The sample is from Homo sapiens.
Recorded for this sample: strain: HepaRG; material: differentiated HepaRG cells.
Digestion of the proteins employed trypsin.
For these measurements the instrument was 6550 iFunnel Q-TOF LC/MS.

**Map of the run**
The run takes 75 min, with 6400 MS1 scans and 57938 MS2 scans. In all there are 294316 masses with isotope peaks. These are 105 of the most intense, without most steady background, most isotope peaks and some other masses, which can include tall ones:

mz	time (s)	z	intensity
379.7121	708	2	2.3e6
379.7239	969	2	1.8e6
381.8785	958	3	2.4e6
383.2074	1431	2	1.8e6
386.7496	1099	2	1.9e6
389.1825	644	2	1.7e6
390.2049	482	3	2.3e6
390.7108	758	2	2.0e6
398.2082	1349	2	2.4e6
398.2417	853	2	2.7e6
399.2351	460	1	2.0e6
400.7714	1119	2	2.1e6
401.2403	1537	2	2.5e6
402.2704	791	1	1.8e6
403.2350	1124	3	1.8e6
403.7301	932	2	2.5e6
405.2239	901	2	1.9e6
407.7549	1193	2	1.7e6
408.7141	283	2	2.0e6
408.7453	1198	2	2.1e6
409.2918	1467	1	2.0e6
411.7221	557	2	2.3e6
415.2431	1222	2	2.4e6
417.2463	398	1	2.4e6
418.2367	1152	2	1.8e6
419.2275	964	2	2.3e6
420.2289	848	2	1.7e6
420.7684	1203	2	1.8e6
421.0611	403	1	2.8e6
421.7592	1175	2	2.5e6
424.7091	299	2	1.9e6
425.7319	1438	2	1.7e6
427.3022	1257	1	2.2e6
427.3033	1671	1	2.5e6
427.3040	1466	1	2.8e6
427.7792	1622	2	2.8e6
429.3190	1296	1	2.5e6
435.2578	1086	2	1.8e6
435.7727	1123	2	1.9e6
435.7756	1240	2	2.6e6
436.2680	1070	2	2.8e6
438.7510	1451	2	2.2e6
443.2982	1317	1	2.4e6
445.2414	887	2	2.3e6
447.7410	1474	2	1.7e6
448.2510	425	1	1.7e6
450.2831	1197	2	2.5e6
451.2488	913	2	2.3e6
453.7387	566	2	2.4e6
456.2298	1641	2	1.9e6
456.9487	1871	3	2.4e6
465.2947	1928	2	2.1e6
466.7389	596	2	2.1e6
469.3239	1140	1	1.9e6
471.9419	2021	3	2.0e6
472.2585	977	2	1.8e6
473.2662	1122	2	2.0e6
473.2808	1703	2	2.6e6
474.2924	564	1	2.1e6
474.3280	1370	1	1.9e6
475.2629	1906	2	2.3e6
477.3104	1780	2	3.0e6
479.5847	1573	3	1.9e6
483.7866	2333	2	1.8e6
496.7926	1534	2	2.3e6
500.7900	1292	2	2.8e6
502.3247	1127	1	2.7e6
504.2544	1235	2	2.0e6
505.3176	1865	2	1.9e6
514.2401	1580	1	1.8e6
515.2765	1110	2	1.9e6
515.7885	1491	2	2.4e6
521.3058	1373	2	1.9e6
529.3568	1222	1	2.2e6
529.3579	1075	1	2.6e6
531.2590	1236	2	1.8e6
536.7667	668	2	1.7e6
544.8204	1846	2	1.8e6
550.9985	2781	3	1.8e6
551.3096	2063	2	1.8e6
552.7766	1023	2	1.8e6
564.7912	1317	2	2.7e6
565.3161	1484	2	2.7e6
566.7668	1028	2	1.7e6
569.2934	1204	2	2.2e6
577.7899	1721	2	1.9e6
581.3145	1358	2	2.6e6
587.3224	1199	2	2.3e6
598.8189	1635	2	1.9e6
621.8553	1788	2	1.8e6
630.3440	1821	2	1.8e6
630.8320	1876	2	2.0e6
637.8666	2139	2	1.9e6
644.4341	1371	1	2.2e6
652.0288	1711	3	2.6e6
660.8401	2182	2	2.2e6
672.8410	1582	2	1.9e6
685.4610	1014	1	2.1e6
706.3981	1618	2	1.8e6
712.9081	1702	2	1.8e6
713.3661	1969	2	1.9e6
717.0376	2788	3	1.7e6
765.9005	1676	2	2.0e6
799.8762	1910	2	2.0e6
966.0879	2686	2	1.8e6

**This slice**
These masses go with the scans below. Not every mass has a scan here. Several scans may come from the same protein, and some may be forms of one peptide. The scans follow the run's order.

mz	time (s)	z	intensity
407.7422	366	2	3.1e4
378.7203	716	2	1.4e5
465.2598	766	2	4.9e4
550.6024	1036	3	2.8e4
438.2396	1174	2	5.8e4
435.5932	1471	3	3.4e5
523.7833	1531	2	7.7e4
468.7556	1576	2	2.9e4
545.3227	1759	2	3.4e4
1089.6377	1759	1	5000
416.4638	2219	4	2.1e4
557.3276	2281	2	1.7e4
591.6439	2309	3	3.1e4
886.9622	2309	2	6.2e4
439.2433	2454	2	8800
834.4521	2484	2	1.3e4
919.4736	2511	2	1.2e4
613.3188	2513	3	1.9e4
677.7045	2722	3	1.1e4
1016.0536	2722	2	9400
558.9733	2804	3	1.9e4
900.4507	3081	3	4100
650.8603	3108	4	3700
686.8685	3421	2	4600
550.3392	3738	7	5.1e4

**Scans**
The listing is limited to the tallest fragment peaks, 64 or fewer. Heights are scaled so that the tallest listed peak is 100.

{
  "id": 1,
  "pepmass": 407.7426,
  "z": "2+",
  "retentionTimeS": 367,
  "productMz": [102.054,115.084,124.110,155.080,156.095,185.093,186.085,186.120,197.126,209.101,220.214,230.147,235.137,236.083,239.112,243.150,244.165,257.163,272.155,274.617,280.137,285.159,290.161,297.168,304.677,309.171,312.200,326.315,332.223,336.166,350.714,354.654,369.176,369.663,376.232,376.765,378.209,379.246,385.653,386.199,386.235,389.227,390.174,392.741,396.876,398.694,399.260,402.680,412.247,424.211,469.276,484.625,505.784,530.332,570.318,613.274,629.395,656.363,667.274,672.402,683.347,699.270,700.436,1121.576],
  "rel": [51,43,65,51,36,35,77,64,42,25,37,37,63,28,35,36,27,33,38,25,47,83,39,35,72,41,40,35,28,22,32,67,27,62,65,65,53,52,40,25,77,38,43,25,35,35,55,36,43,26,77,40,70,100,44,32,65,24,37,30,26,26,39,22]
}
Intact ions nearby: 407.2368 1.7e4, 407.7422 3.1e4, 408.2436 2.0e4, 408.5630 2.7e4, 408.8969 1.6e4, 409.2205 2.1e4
Leading candidate: (+43.01)-AAVTPGKK 0.85 or other 0.15
Identified fragments:
- y5, 530.332
- b3, 285.159
- b2, 186.085
- y6, 629.395
- y4-NH3, 412.247
- y7, 700.436
- a3, 257.163
- y7++, 350.714
- y3, 332.223
- b4, 386.199

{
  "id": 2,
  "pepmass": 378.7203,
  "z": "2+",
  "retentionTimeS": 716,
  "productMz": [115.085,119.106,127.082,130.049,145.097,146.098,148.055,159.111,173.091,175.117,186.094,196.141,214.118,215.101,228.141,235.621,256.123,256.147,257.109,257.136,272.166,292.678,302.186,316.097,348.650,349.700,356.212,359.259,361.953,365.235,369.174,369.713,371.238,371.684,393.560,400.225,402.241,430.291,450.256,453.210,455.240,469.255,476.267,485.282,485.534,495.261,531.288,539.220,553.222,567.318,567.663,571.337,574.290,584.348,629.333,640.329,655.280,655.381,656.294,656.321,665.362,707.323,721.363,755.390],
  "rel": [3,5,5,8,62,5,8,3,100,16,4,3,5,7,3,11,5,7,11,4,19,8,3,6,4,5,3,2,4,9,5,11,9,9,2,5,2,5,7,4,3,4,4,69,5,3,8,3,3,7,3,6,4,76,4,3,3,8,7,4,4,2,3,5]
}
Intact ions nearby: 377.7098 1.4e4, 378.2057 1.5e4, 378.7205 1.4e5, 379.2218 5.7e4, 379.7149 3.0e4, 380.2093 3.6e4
Leading candidate: TAVNVPR 0.98
Identified fragments:
- b2, 173.091
- y5, 584.348
- y4, 485.282
- a2, 145.097
- y2, 272.166
- y1, 175.117
- prec-H2O++, 369.713
- y3, 371.238
- y5++, 292.678
- y6, 655.381
- y5-NH3, 567.318
- b4-NH3, 369.174
- a2 isotope, 146.098
- int(VN), 214.118

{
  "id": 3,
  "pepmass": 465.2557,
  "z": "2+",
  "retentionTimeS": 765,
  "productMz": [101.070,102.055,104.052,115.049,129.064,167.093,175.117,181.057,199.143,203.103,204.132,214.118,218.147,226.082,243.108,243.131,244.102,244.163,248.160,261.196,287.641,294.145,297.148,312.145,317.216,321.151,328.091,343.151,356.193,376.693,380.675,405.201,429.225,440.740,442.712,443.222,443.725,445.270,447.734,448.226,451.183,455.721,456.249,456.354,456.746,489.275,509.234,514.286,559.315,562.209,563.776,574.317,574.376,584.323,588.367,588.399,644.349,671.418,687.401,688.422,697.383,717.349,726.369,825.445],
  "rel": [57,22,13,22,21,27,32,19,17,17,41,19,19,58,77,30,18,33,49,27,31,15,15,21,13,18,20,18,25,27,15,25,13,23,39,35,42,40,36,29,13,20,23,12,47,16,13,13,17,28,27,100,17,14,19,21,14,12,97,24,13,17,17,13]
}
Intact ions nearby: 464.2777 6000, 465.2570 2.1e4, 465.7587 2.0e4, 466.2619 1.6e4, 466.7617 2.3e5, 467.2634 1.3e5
Leading candidate: NQIEQLGK 0.99
Identified fragments:
- y5, 574.317
- y6, 687.401
- b2, 243.108
- b2-NH3, 226.082
- imm Q, 101.070
- prec-NH3++, 456.746
- y2, 204.132
- y4, 445.270
- b3, 356.193
- prec-H2O++, 456.249
- imm E, 102.055
- b6, 726.369
- y3, 317.216

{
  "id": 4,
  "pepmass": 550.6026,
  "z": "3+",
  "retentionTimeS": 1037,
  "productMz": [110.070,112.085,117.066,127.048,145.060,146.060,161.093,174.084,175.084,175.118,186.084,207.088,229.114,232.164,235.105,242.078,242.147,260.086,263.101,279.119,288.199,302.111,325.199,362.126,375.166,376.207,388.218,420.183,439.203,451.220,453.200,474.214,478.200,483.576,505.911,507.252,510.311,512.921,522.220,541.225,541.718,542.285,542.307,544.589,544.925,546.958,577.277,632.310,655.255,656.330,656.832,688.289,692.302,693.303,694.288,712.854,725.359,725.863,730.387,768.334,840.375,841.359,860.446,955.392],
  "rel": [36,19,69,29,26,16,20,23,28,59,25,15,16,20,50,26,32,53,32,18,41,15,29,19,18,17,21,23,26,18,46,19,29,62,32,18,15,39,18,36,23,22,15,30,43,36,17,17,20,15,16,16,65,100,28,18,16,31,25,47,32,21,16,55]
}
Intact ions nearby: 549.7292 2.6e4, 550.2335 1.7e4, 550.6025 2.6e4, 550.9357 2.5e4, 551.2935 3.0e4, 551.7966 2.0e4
Leading candidate: NSHMNALHLGSQANR 0.65 or other 0.35
Identified fragments:
- y13+++, 483.576
- y1, 175.118
- b7, 768.334
- b8++, 453.200
- prec-NH3+++, 544.925
- imm H, 110.070
- prec-H2O+++, 544.589
- a2, 174.084
- b6, 655.255
- imm R-NH3, 112.085
- y6, 632.310
- y12++ isotope, 656.832
- y12++, 656.330

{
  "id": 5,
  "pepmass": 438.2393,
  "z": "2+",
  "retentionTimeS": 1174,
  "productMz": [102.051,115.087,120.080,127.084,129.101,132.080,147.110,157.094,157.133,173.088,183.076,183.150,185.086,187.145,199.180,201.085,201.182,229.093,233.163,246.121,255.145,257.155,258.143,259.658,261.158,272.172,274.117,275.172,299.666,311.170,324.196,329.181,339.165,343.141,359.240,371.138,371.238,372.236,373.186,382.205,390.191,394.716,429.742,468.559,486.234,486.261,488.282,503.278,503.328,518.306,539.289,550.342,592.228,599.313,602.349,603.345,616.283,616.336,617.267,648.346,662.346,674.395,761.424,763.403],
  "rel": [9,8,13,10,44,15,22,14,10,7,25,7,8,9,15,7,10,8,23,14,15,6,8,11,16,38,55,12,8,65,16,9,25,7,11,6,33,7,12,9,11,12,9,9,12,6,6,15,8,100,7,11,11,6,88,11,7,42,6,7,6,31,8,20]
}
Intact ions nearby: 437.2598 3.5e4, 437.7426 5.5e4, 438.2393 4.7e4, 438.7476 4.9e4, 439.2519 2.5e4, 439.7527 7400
Leading candidate: SWVIDQK 0.80 or other 0.20
Identified fragments:
- y5, 602.349
- b2, 274.117
- y1-H2O, 129.101
- y1, 147.110
- y4, 503.278
- a2, 246.121
- y2, 275.172
- b3, 373.186
- y6++, 394.716
- y3, 390.191
- y2-NH3, 258.143
- y4-NH3, 486.261

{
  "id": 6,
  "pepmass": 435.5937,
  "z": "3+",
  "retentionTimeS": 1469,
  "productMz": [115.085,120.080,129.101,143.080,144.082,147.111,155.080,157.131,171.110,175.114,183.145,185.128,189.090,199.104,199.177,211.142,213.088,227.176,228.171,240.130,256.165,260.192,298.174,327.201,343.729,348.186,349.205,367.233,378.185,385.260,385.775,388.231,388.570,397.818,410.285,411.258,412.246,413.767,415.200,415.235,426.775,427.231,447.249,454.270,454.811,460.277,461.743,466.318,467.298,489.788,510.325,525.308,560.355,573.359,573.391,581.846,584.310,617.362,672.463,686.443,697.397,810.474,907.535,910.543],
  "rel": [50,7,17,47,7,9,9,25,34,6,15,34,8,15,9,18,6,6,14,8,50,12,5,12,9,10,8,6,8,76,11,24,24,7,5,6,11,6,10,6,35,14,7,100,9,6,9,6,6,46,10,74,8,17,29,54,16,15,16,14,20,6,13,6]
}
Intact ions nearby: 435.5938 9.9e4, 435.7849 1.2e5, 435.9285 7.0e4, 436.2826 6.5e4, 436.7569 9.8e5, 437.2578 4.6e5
Leading candidate: AAIAAPILHVNSK 0.99
Identified fragments:
- y8++, 454.270
- y10++, 525.308
- y11++, 581.846
- a2, 115.085
- b3, 256.165
- b2, 143.080
- y9++, 489.788
- int(AI), 185.128
- int(AI-CO), 157.131
- y11+++ isotope, 388.570
- y11+++, 388.231
- y6, 697.397
- int(PI), 211.142
- y1-H2O, 129.101
- y5, 584.310
- y12++, 617.362
- a3, 228.171
- y8, 907.535
- b4, 327.201
- y3, 348.186
- int(IL-CO), 199.177
- y1, 147.111
- int(PILHV), 560.355
- y6++, 349.205
- b2 isotope, 144.082
- y4, 447.249
- int(IL), 227.176
- y7, 810.474

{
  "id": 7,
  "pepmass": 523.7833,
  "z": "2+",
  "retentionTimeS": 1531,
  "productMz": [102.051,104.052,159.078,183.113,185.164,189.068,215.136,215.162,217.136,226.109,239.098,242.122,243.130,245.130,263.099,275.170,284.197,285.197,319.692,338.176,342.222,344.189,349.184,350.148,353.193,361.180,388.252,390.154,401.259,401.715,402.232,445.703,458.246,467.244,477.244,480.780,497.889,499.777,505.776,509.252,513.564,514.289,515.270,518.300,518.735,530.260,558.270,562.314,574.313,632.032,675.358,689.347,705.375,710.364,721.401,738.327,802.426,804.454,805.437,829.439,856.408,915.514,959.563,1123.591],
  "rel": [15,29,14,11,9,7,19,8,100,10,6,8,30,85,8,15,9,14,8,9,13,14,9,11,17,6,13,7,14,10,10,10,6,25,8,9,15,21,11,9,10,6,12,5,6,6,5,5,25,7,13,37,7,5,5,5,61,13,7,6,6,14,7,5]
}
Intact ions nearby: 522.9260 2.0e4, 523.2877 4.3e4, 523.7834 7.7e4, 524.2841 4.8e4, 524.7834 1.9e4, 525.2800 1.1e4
Leading candidate: MLLDGEIGAK 0.99
Identified fragments:
- a2, 217.136
- b2, 245.130
- y8, 802.426
- y7, 689.347
- int(EI), 243.130
- imm M, 104.052
- y6, 574.313
- int(EI-CO), 215.136
- y3, 275.170
- y9, 915.514
- y4, 388.252
- prec-NH3++, 515.270
- y8++, 401.715
- b5, 530.260

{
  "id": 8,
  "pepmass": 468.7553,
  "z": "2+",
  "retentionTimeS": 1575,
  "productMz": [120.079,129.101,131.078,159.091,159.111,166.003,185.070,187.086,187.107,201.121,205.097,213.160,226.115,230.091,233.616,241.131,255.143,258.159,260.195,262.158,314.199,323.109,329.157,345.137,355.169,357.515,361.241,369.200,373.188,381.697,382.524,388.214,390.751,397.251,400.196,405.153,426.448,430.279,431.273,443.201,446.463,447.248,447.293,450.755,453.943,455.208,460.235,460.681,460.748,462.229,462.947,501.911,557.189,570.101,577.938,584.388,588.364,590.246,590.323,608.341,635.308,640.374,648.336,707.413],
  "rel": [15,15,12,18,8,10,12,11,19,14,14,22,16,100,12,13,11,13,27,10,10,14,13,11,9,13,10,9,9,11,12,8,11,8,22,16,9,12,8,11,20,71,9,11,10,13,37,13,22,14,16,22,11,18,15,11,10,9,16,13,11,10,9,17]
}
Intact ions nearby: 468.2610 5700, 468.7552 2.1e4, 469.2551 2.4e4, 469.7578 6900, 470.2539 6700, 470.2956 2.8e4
Leading candidate: (+43.01)-WVNPHKL 0.90
Identified fragments:
- b1, 230.091
- prec-NH3++, 460.235
- y2, 260.195
- imm W, 159.091
- y6, 707.413
- y5, 608.341
- b2, 329.157
- b3, 443.201
- y3, 397.251

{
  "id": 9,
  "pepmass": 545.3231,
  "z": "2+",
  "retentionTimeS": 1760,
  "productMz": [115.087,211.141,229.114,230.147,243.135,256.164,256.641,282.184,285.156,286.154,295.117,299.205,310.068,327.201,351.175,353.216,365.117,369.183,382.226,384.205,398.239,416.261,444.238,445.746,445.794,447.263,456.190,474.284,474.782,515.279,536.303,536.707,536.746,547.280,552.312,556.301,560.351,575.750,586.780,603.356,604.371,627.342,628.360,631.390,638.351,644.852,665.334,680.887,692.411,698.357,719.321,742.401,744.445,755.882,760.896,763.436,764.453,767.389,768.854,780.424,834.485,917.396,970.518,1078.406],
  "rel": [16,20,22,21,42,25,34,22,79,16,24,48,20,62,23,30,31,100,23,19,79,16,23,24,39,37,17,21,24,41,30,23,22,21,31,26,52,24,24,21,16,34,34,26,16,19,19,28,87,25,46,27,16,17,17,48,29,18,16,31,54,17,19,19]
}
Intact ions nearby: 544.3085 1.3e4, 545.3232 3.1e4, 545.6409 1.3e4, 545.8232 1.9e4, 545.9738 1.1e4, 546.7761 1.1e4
Relative to scan 6, this peptide measures about 215.13 Da lighter. Shared peaks include scan 6's b3 and b4. Moved by the same mass, divided by the ion's charge: scan 6's y5 to 369.183 (y3 here), y8 to 692.411 (y6 here), y9++ to 382.226 (y7++ here), y11++ to 474.284 (y9++ here).
Leading candidate: AAIAAPILHVN 0.98
Identified fragments:
- y3, 369.183
- y6, 692.411
- b5, 398.239
- b4, 327.201
- y8, 834.485
- int(PILHV), 560.351
- a4, 299.205
- y7, 763.436
- int(IAAP), 353.216
- b3, 256.164
- y9++ isotope, 474.782
- y7++, 382.226
- y3-H2O, 351.175
- y9++, 474.284
- a2, 115.087

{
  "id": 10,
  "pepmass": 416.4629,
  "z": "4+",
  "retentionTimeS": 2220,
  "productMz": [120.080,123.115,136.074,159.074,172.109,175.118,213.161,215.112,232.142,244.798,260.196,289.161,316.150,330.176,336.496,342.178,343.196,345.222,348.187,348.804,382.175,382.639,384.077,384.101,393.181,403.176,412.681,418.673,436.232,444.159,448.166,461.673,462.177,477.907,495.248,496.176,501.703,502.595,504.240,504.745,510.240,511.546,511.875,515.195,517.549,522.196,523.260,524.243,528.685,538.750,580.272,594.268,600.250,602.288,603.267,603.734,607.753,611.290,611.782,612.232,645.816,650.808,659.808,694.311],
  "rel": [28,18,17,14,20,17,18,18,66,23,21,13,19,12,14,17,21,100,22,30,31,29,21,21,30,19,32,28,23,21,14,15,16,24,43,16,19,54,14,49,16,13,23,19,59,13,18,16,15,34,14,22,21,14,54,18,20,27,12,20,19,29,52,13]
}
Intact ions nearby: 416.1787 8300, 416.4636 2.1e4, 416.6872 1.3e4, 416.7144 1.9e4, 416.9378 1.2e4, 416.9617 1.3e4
Leading candidate: TGAIVDVPVGEELLGR with a potassium ion in place of a proton (+37.956 Da) (unlocalised) 0.40 or other 0.60
Identified fragments:
- y3, 345.222
- y2, 232.142
- y9-H2O++, 495.248
- y11++, 611.290
- b4, 343.196
- y2-NH3, 215.112
- y1, 175.118
- y11-H2O++, 602.288
- b2, 159.074
- y9++, 504.240

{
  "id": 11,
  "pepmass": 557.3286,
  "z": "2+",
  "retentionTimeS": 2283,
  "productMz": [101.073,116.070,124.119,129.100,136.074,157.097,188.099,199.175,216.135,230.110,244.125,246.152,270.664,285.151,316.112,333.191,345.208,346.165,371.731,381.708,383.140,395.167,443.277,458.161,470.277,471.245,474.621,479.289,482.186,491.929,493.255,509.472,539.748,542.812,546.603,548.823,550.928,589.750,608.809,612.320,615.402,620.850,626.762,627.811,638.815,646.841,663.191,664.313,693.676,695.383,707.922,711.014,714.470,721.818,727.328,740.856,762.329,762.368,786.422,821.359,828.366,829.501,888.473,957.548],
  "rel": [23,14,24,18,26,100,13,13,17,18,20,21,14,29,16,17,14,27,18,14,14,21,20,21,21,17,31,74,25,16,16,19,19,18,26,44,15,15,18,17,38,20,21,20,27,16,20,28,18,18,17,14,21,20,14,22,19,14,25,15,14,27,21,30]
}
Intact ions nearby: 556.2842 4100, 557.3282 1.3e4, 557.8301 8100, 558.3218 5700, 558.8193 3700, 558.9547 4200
Leading candidate: GVQDVLEILK 0.90
Identified fragments:
- b2, 157.097
- y8++, 479.289
- prec-NH3++, 548.823
- y5, 615.402
- y8, 957.548
- b3, 285.151
- y7, 829.501
- y8-H2O++, 470.277
- y6, 714.470
- a2, 129.100
- b6, 612.320

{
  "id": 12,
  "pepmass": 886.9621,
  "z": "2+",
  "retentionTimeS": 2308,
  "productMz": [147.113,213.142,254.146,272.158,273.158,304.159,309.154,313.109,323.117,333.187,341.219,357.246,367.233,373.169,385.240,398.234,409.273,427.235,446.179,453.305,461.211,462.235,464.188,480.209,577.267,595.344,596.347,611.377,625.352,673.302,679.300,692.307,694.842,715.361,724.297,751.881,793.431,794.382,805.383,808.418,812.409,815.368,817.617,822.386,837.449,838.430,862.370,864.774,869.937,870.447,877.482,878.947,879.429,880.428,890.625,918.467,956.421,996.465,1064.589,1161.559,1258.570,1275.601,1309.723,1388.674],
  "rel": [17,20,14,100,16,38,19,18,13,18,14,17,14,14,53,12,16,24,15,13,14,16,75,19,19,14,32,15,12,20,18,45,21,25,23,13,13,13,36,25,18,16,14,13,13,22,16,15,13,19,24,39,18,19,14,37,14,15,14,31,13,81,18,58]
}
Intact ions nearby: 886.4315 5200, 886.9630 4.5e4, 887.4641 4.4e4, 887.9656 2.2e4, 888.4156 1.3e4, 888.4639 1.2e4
Leading candidate: TGIILNNELLDLC(+57.02)ER 0.99
Identified fragments:
- b3, 272.158
- y10, 1275.601
- y3, 464.188
- y11, 1388.674
- b4, 385.240
- y5, 692.307
- y2, 304.159
- y7, 918.467
- y6, 805.383
- y9, 1161.559
- b8-NH3, 838.430
- y11++, 694.842
- y4, 577.267
- b12, 1309.723
- a4, 357.246
- y3-H2O, 446.179
- b4-H2O, 367.233
- b10-NH3, 1064.589
- b3-H2O, 254.146
- int(ILN), 341.219
- b6-NH3, 595.344
- b8-H2O, 837.449
- y10-NH3, 1258.570

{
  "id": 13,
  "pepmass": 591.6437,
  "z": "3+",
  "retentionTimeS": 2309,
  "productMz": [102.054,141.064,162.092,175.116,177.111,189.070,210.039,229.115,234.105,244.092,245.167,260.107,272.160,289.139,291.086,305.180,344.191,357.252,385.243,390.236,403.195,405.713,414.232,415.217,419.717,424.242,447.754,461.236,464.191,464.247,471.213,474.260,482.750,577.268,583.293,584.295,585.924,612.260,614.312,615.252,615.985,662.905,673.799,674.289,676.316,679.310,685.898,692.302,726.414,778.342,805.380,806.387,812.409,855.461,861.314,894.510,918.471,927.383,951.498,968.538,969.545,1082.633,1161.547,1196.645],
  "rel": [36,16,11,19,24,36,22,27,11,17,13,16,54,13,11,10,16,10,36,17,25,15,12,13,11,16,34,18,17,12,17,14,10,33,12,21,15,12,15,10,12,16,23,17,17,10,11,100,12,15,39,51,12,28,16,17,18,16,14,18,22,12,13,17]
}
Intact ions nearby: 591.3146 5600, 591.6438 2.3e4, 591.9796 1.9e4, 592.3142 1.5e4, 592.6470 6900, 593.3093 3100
The same neutral mass as scan 12, at another charge and at about the same time. The peaks in common include scan 12's b3, b4, y3, y4, y5, y6, y7 and y9.
Leading candidate: TGIILNNELLDLC(+57.02)ER 0.99
Identified fragments:
- y5, 692.302
- b3, 272.160
- y6, 805.380
- imm E, 102.054
- b4, 385.243
- y4, 577.268
- b8, 855.461
- y6++, 403.195
- y1, 175.116
- y7, 918.471
- b9, 968.538
- y3, 464.191
- b11, 1196.645
- y5-H2O, 674.289
- b2-H2O, 141.064
- b9-NH3, 951.498
- y9, 1161.547
- y4++, 289.139
- b7, 726.414
- a4, 357.252

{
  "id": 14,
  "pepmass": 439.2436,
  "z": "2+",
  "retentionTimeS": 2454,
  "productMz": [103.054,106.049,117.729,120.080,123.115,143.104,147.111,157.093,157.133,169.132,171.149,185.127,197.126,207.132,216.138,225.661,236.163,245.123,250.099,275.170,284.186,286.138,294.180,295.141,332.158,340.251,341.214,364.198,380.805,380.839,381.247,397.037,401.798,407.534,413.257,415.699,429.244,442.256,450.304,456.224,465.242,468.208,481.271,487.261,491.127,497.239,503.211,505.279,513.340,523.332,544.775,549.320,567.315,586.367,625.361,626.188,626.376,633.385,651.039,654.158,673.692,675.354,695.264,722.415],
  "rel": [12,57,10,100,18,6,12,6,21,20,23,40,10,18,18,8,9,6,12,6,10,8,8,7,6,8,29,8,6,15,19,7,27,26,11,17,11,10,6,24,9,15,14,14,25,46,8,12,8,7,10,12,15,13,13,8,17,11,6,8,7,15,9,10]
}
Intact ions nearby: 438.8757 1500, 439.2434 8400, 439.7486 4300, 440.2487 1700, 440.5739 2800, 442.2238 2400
Leading candidate: LAPVPFFS 0.90
Identified fragments:
- imm F, 120.080
- y1, 106.049
- y4, 497.239
- b2, 185.127
- a2, 157.133
- b4, 381.247
- y6-H2O, 675.354
- b6, 625.361
- int(PVP), 294.180

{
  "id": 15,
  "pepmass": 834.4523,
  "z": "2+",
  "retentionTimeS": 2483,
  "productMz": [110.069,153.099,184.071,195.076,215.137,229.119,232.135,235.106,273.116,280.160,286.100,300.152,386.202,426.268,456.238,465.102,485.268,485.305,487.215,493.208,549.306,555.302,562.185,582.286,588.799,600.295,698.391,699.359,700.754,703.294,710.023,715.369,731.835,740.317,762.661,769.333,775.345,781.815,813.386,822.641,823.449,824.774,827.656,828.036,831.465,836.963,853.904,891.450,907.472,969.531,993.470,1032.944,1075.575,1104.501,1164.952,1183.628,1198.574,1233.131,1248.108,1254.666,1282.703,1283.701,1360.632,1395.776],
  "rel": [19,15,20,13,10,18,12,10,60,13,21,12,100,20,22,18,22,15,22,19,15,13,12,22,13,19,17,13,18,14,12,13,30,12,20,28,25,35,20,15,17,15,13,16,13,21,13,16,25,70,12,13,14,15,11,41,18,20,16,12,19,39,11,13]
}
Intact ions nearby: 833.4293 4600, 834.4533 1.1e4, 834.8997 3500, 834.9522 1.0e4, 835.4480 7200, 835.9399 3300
Leading candidate: (+43.01)-TGAIVDVPVGEELLGR 0.40 or other 0.60
Identified fragments:
- b4, 386.202
- y9, 969.531
- b3, 273.116
- y11, 1183.628
- b5, 485.268
- b6-H2O, 582.286
- b2-H2O, 184.071
- b6, 600.295
- y12, 1282.703
- y13++, 698.391
- b7, 699.359
- y13, 1395.776
- y2, 232.135

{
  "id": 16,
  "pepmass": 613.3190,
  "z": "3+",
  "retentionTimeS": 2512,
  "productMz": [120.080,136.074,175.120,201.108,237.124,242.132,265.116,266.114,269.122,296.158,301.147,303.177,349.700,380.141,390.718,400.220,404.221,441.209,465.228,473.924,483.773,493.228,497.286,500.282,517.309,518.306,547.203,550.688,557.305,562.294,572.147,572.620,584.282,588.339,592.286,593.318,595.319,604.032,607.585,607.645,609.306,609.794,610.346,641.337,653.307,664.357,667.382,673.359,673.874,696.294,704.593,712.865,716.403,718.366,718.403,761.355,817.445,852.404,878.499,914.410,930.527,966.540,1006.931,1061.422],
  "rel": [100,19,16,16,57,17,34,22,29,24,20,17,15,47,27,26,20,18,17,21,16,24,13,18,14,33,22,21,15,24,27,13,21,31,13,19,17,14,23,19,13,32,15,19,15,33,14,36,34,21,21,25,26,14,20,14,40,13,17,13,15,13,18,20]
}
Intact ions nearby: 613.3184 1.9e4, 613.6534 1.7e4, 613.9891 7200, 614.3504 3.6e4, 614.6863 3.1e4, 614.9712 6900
Leading candidate: TYDLPGNFLTQALTQR 0.99
Identified fragments:
- imm F, 120.080
- a2, 237.124
- b3, 380.141
- y7, 817.445
- y12++, 673.359
- b2, 265.116
- y12-H2O++, 664.357
- y5, 588.339
- int(PGN), 269.122
- y6, 716.403
- y7-H2O++, 400.220
- b4, 493.228
- int(TQA), 301.147
- y3, 404.221
- prec-NH3+++, 607.645
- imm Y, 136.074
- y4-NH3, 500.282
- a4, 465.228
- y2, 303.177
- y1, 175.120
- y6-H2O++, 349.700
- y8, 930.527
- y4, 517.309
- b7, 761.355

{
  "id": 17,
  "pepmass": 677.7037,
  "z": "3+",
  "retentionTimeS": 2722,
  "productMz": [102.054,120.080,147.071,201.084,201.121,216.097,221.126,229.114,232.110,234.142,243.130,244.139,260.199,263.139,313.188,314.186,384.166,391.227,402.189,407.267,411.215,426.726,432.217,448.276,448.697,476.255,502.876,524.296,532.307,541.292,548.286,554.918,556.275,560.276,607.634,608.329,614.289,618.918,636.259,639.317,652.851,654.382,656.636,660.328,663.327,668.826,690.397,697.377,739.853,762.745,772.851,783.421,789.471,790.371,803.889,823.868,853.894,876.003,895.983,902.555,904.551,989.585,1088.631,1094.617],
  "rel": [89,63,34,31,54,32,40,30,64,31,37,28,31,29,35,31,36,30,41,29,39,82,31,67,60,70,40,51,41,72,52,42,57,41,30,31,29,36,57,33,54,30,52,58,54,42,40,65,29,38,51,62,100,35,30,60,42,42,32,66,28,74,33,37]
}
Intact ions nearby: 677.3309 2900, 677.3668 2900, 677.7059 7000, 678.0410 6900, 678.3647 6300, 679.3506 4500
Leading candidate: LQAEVLEC(+57.02)VSLVELTSLK 0.99
Identified fragments:
- y7, 789.471
- imm E, 102.054
- y9, 989.585
- b5, 541.292
- y4, 448.276
- y8, 902.555
- b7, 783.421
- y6, 690.397
- b3, 313.188
- y2, 260.199
- b6, 654.382

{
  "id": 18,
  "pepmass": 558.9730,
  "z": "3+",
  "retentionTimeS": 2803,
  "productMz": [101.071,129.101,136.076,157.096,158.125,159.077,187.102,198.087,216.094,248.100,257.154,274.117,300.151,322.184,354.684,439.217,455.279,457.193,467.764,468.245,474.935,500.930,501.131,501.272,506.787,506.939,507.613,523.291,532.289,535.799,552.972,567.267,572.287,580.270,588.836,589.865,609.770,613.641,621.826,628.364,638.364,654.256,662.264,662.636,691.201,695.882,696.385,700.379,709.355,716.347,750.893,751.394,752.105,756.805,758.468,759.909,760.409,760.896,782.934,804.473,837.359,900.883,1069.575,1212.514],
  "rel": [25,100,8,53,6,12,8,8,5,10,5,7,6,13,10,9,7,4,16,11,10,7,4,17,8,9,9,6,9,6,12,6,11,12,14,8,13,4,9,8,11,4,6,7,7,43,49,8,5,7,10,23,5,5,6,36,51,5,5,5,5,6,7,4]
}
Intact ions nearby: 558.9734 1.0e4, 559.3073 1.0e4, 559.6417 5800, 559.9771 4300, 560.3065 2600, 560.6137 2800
Leading candidate: GVQDVLEILKEEFR 0.99
Identified fragments:
- a2, 129.101
- b2, 157.096
- y12++ isotope, 760.409
- y11++ isotope, 696.385
- y11++, 695.882
- y12++, 759.909
- imm Q, 101.071
- y12-NH3++, 751.394
- y7++, 467.764
- y9++, 588.836
- y2, 322.184
- y4, 580.270
- prec-H2O+++, 552.972
- y10++, 638.364
- y5++, 354.684
- b13++, 750.893
- y12+++, 506.939
- y8++, 532.289
- y8-H2O++, 523.291
- a3, 257.154

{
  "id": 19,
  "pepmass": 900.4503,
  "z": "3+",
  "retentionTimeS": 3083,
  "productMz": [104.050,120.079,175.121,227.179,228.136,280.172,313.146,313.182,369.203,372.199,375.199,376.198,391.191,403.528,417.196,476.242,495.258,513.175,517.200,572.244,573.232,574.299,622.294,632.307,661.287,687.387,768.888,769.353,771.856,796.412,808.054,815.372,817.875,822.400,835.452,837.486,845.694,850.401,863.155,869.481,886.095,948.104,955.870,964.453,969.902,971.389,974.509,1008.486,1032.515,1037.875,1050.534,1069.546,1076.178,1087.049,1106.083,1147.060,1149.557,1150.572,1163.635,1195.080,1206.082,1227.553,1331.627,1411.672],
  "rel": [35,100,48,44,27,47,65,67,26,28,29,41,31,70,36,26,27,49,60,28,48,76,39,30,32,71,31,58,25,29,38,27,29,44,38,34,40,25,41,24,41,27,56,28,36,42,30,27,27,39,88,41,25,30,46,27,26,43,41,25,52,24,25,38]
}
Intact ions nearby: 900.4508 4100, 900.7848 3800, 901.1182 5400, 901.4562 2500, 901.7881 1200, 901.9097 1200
Leading candidate: IQASTMAFK(+43.01)QMEQISQFLQAAER 0.30 or other 0.70
Identified fragments:
- imm F, 120.079
- y5, 574.299
- y6, 687.387
- b3, 313.182
- b13++, 769.353
- y1, 175.121
- y19++, 1150.572
- imm M, 104.050
- b6, 632.307
- y3, 375.199
- y9-NH3, 1032.515
- b10, 1149.557
- b8, 850.401

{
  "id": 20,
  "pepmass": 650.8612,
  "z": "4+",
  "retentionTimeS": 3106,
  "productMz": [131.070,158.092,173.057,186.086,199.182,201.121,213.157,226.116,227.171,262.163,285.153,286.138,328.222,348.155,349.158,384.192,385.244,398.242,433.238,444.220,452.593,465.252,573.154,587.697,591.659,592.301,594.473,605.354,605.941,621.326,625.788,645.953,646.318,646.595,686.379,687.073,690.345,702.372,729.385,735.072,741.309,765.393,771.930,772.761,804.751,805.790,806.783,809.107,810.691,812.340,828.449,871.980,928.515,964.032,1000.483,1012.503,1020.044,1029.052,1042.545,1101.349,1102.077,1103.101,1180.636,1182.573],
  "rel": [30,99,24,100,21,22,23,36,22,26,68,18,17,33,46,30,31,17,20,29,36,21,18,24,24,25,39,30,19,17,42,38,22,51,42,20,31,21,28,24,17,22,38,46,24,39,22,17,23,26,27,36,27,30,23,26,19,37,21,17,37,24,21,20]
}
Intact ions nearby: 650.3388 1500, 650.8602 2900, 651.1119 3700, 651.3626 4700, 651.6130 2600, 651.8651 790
Leading candidate: NAVLFEAISLIIHHDSEPNLLVR 0.90
Identified fragments:
- b2, 186.086
- a2, 158.092
- b3, 285.153
- prec-NH3++++, 646.595
- y20+++, 772.761
- y21+++, 805.790
- y13++, 771.930
- y19++, 1102.077
- y15++, 871.980
- int(FEA), 348.155
- int(AISL), 385.244
- y17++, 964.032
- y16++, 928.515
- y14++, 828.449
- y19+++, 735.072
- y9, 1042.545
- y18-NH3++, 1020.044
- b4, 398.242

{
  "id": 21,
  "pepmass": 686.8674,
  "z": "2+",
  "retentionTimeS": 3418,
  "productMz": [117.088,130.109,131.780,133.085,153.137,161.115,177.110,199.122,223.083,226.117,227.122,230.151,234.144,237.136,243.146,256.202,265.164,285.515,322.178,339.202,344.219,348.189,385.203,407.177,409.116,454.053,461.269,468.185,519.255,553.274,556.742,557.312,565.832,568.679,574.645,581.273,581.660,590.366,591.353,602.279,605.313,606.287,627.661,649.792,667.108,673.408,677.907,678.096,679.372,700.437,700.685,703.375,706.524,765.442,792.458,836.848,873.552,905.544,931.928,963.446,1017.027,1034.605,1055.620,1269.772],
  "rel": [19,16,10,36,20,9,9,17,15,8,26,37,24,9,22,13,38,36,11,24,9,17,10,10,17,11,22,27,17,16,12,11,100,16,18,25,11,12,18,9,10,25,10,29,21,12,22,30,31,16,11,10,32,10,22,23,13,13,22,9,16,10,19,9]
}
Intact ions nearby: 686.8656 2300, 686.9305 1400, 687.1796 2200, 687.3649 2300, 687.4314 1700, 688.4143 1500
Leading candidate: C(+57.02)VPQ(-17.03)IIAFLNSK 0.65 or other 0.35
Identified fragments:
- y6, 679.372
- b4, 468.185
- b5, 581.273
- y2, 234.144
- y4, 461.269
- y7, 792.458
- y3, 348.189
- a5, 553.274
- y8, 905.544
- y10++, 557.312

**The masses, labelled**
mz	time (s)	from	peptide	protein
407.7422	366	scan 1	(+43.01)-AAVTPGKK	NCL
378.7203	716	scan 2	TAVNVPR	PDLIM5
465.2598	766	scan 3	NQIEQLGK	AASS
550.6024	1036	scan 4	NSHMNALHLGSQANR (uncertain)	G6PD, if the peptide is right
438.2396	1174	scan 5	SWVIDQK (uncertain)	OLA1, if the peptide is right
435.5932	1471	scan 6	AAIAAPILHVNSK	GGT5
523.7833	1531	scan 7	MLLDGEIGAK	AASS
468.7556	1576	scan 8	(+43.01)-WVNPHKL	G6PD
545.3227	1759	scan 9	AAIAAPILHVN	GGT5
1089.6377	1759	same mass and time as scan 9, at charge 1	AAIAAPILHVN	GGT5
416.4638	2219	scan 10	TGAIVDVPVGEELLGR, carrying a potassium ion in place of a proton (+37.956 Da) at an undetermined site (only a guess)	ATP5F1A, if the peptide is right
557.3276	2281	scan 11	GVQDVLEILK	HAO1
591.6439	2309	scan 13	TGIILNNELLDLC(+57.02)ER	GGT5
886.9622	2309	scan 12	TGIILNNELLDLC(+57.02)ER	GGT5
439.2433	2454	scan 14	LAPVPFFS	APRT
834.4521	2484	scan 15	(+43.01)-TGAIVDVPVGEELLGR (only a guess)	ATP5F1A, if the peptide is right
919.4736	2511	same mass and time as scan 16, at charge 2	TYDLPGNFLTQALTQR	UFL1
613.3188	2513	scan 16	TYDLPGNFLTQALTQR	UFL1
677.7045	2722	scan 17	LQAEVLEC(+57.02)VSLVELTSLK	APRT
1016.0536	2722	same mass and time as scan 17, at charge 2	LQAEVLEC(+57.02)VSLVELTSLK	APRT
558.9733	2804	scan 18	GVQDVLEILKEEFR	HAO1
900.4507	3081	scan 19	IQASTMAFK(+43.01)QMEQISQFLQAAER (only a guess)	TAGLN2, if the peptide is right
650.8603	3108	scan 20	NAVLFEAISLIIHHDSEPNLLVR	AP2A2
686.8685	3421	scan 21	C(+57.02)VPQ(-17.03)IIAFLNSK (uncertain)	UFL1, if the peptide is right
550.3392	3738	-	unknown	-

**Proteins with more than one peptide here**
- Scans 3 and 7: 2 peptides of Alpha-aminoadipic semialdehyde synthase, mitochondrial (AASS, Q9UDR5). These scans cover residues 515-522 and 884-893 of its 926 residues.
- Scans 6, 9, 12 and 13: 3 peptides of Glutathione hydrolase 5 proenzyme (GGT5, P36269). These scans cover residues 420-434 and 515-527 of its 586 residues.
- Scans 11 and 18: 2 peptides of 2-Hydroxyacid oxidase 1 (HAO1, Q9UJM8). These scans cover residues 328-341 of its 370 residues.
- Scans 14 and 17: 2 peptides of Adenine phosphoribosyltransferase (APRT, P07741). These scans cover residues 146-163 and 168-175 of its 180 residues.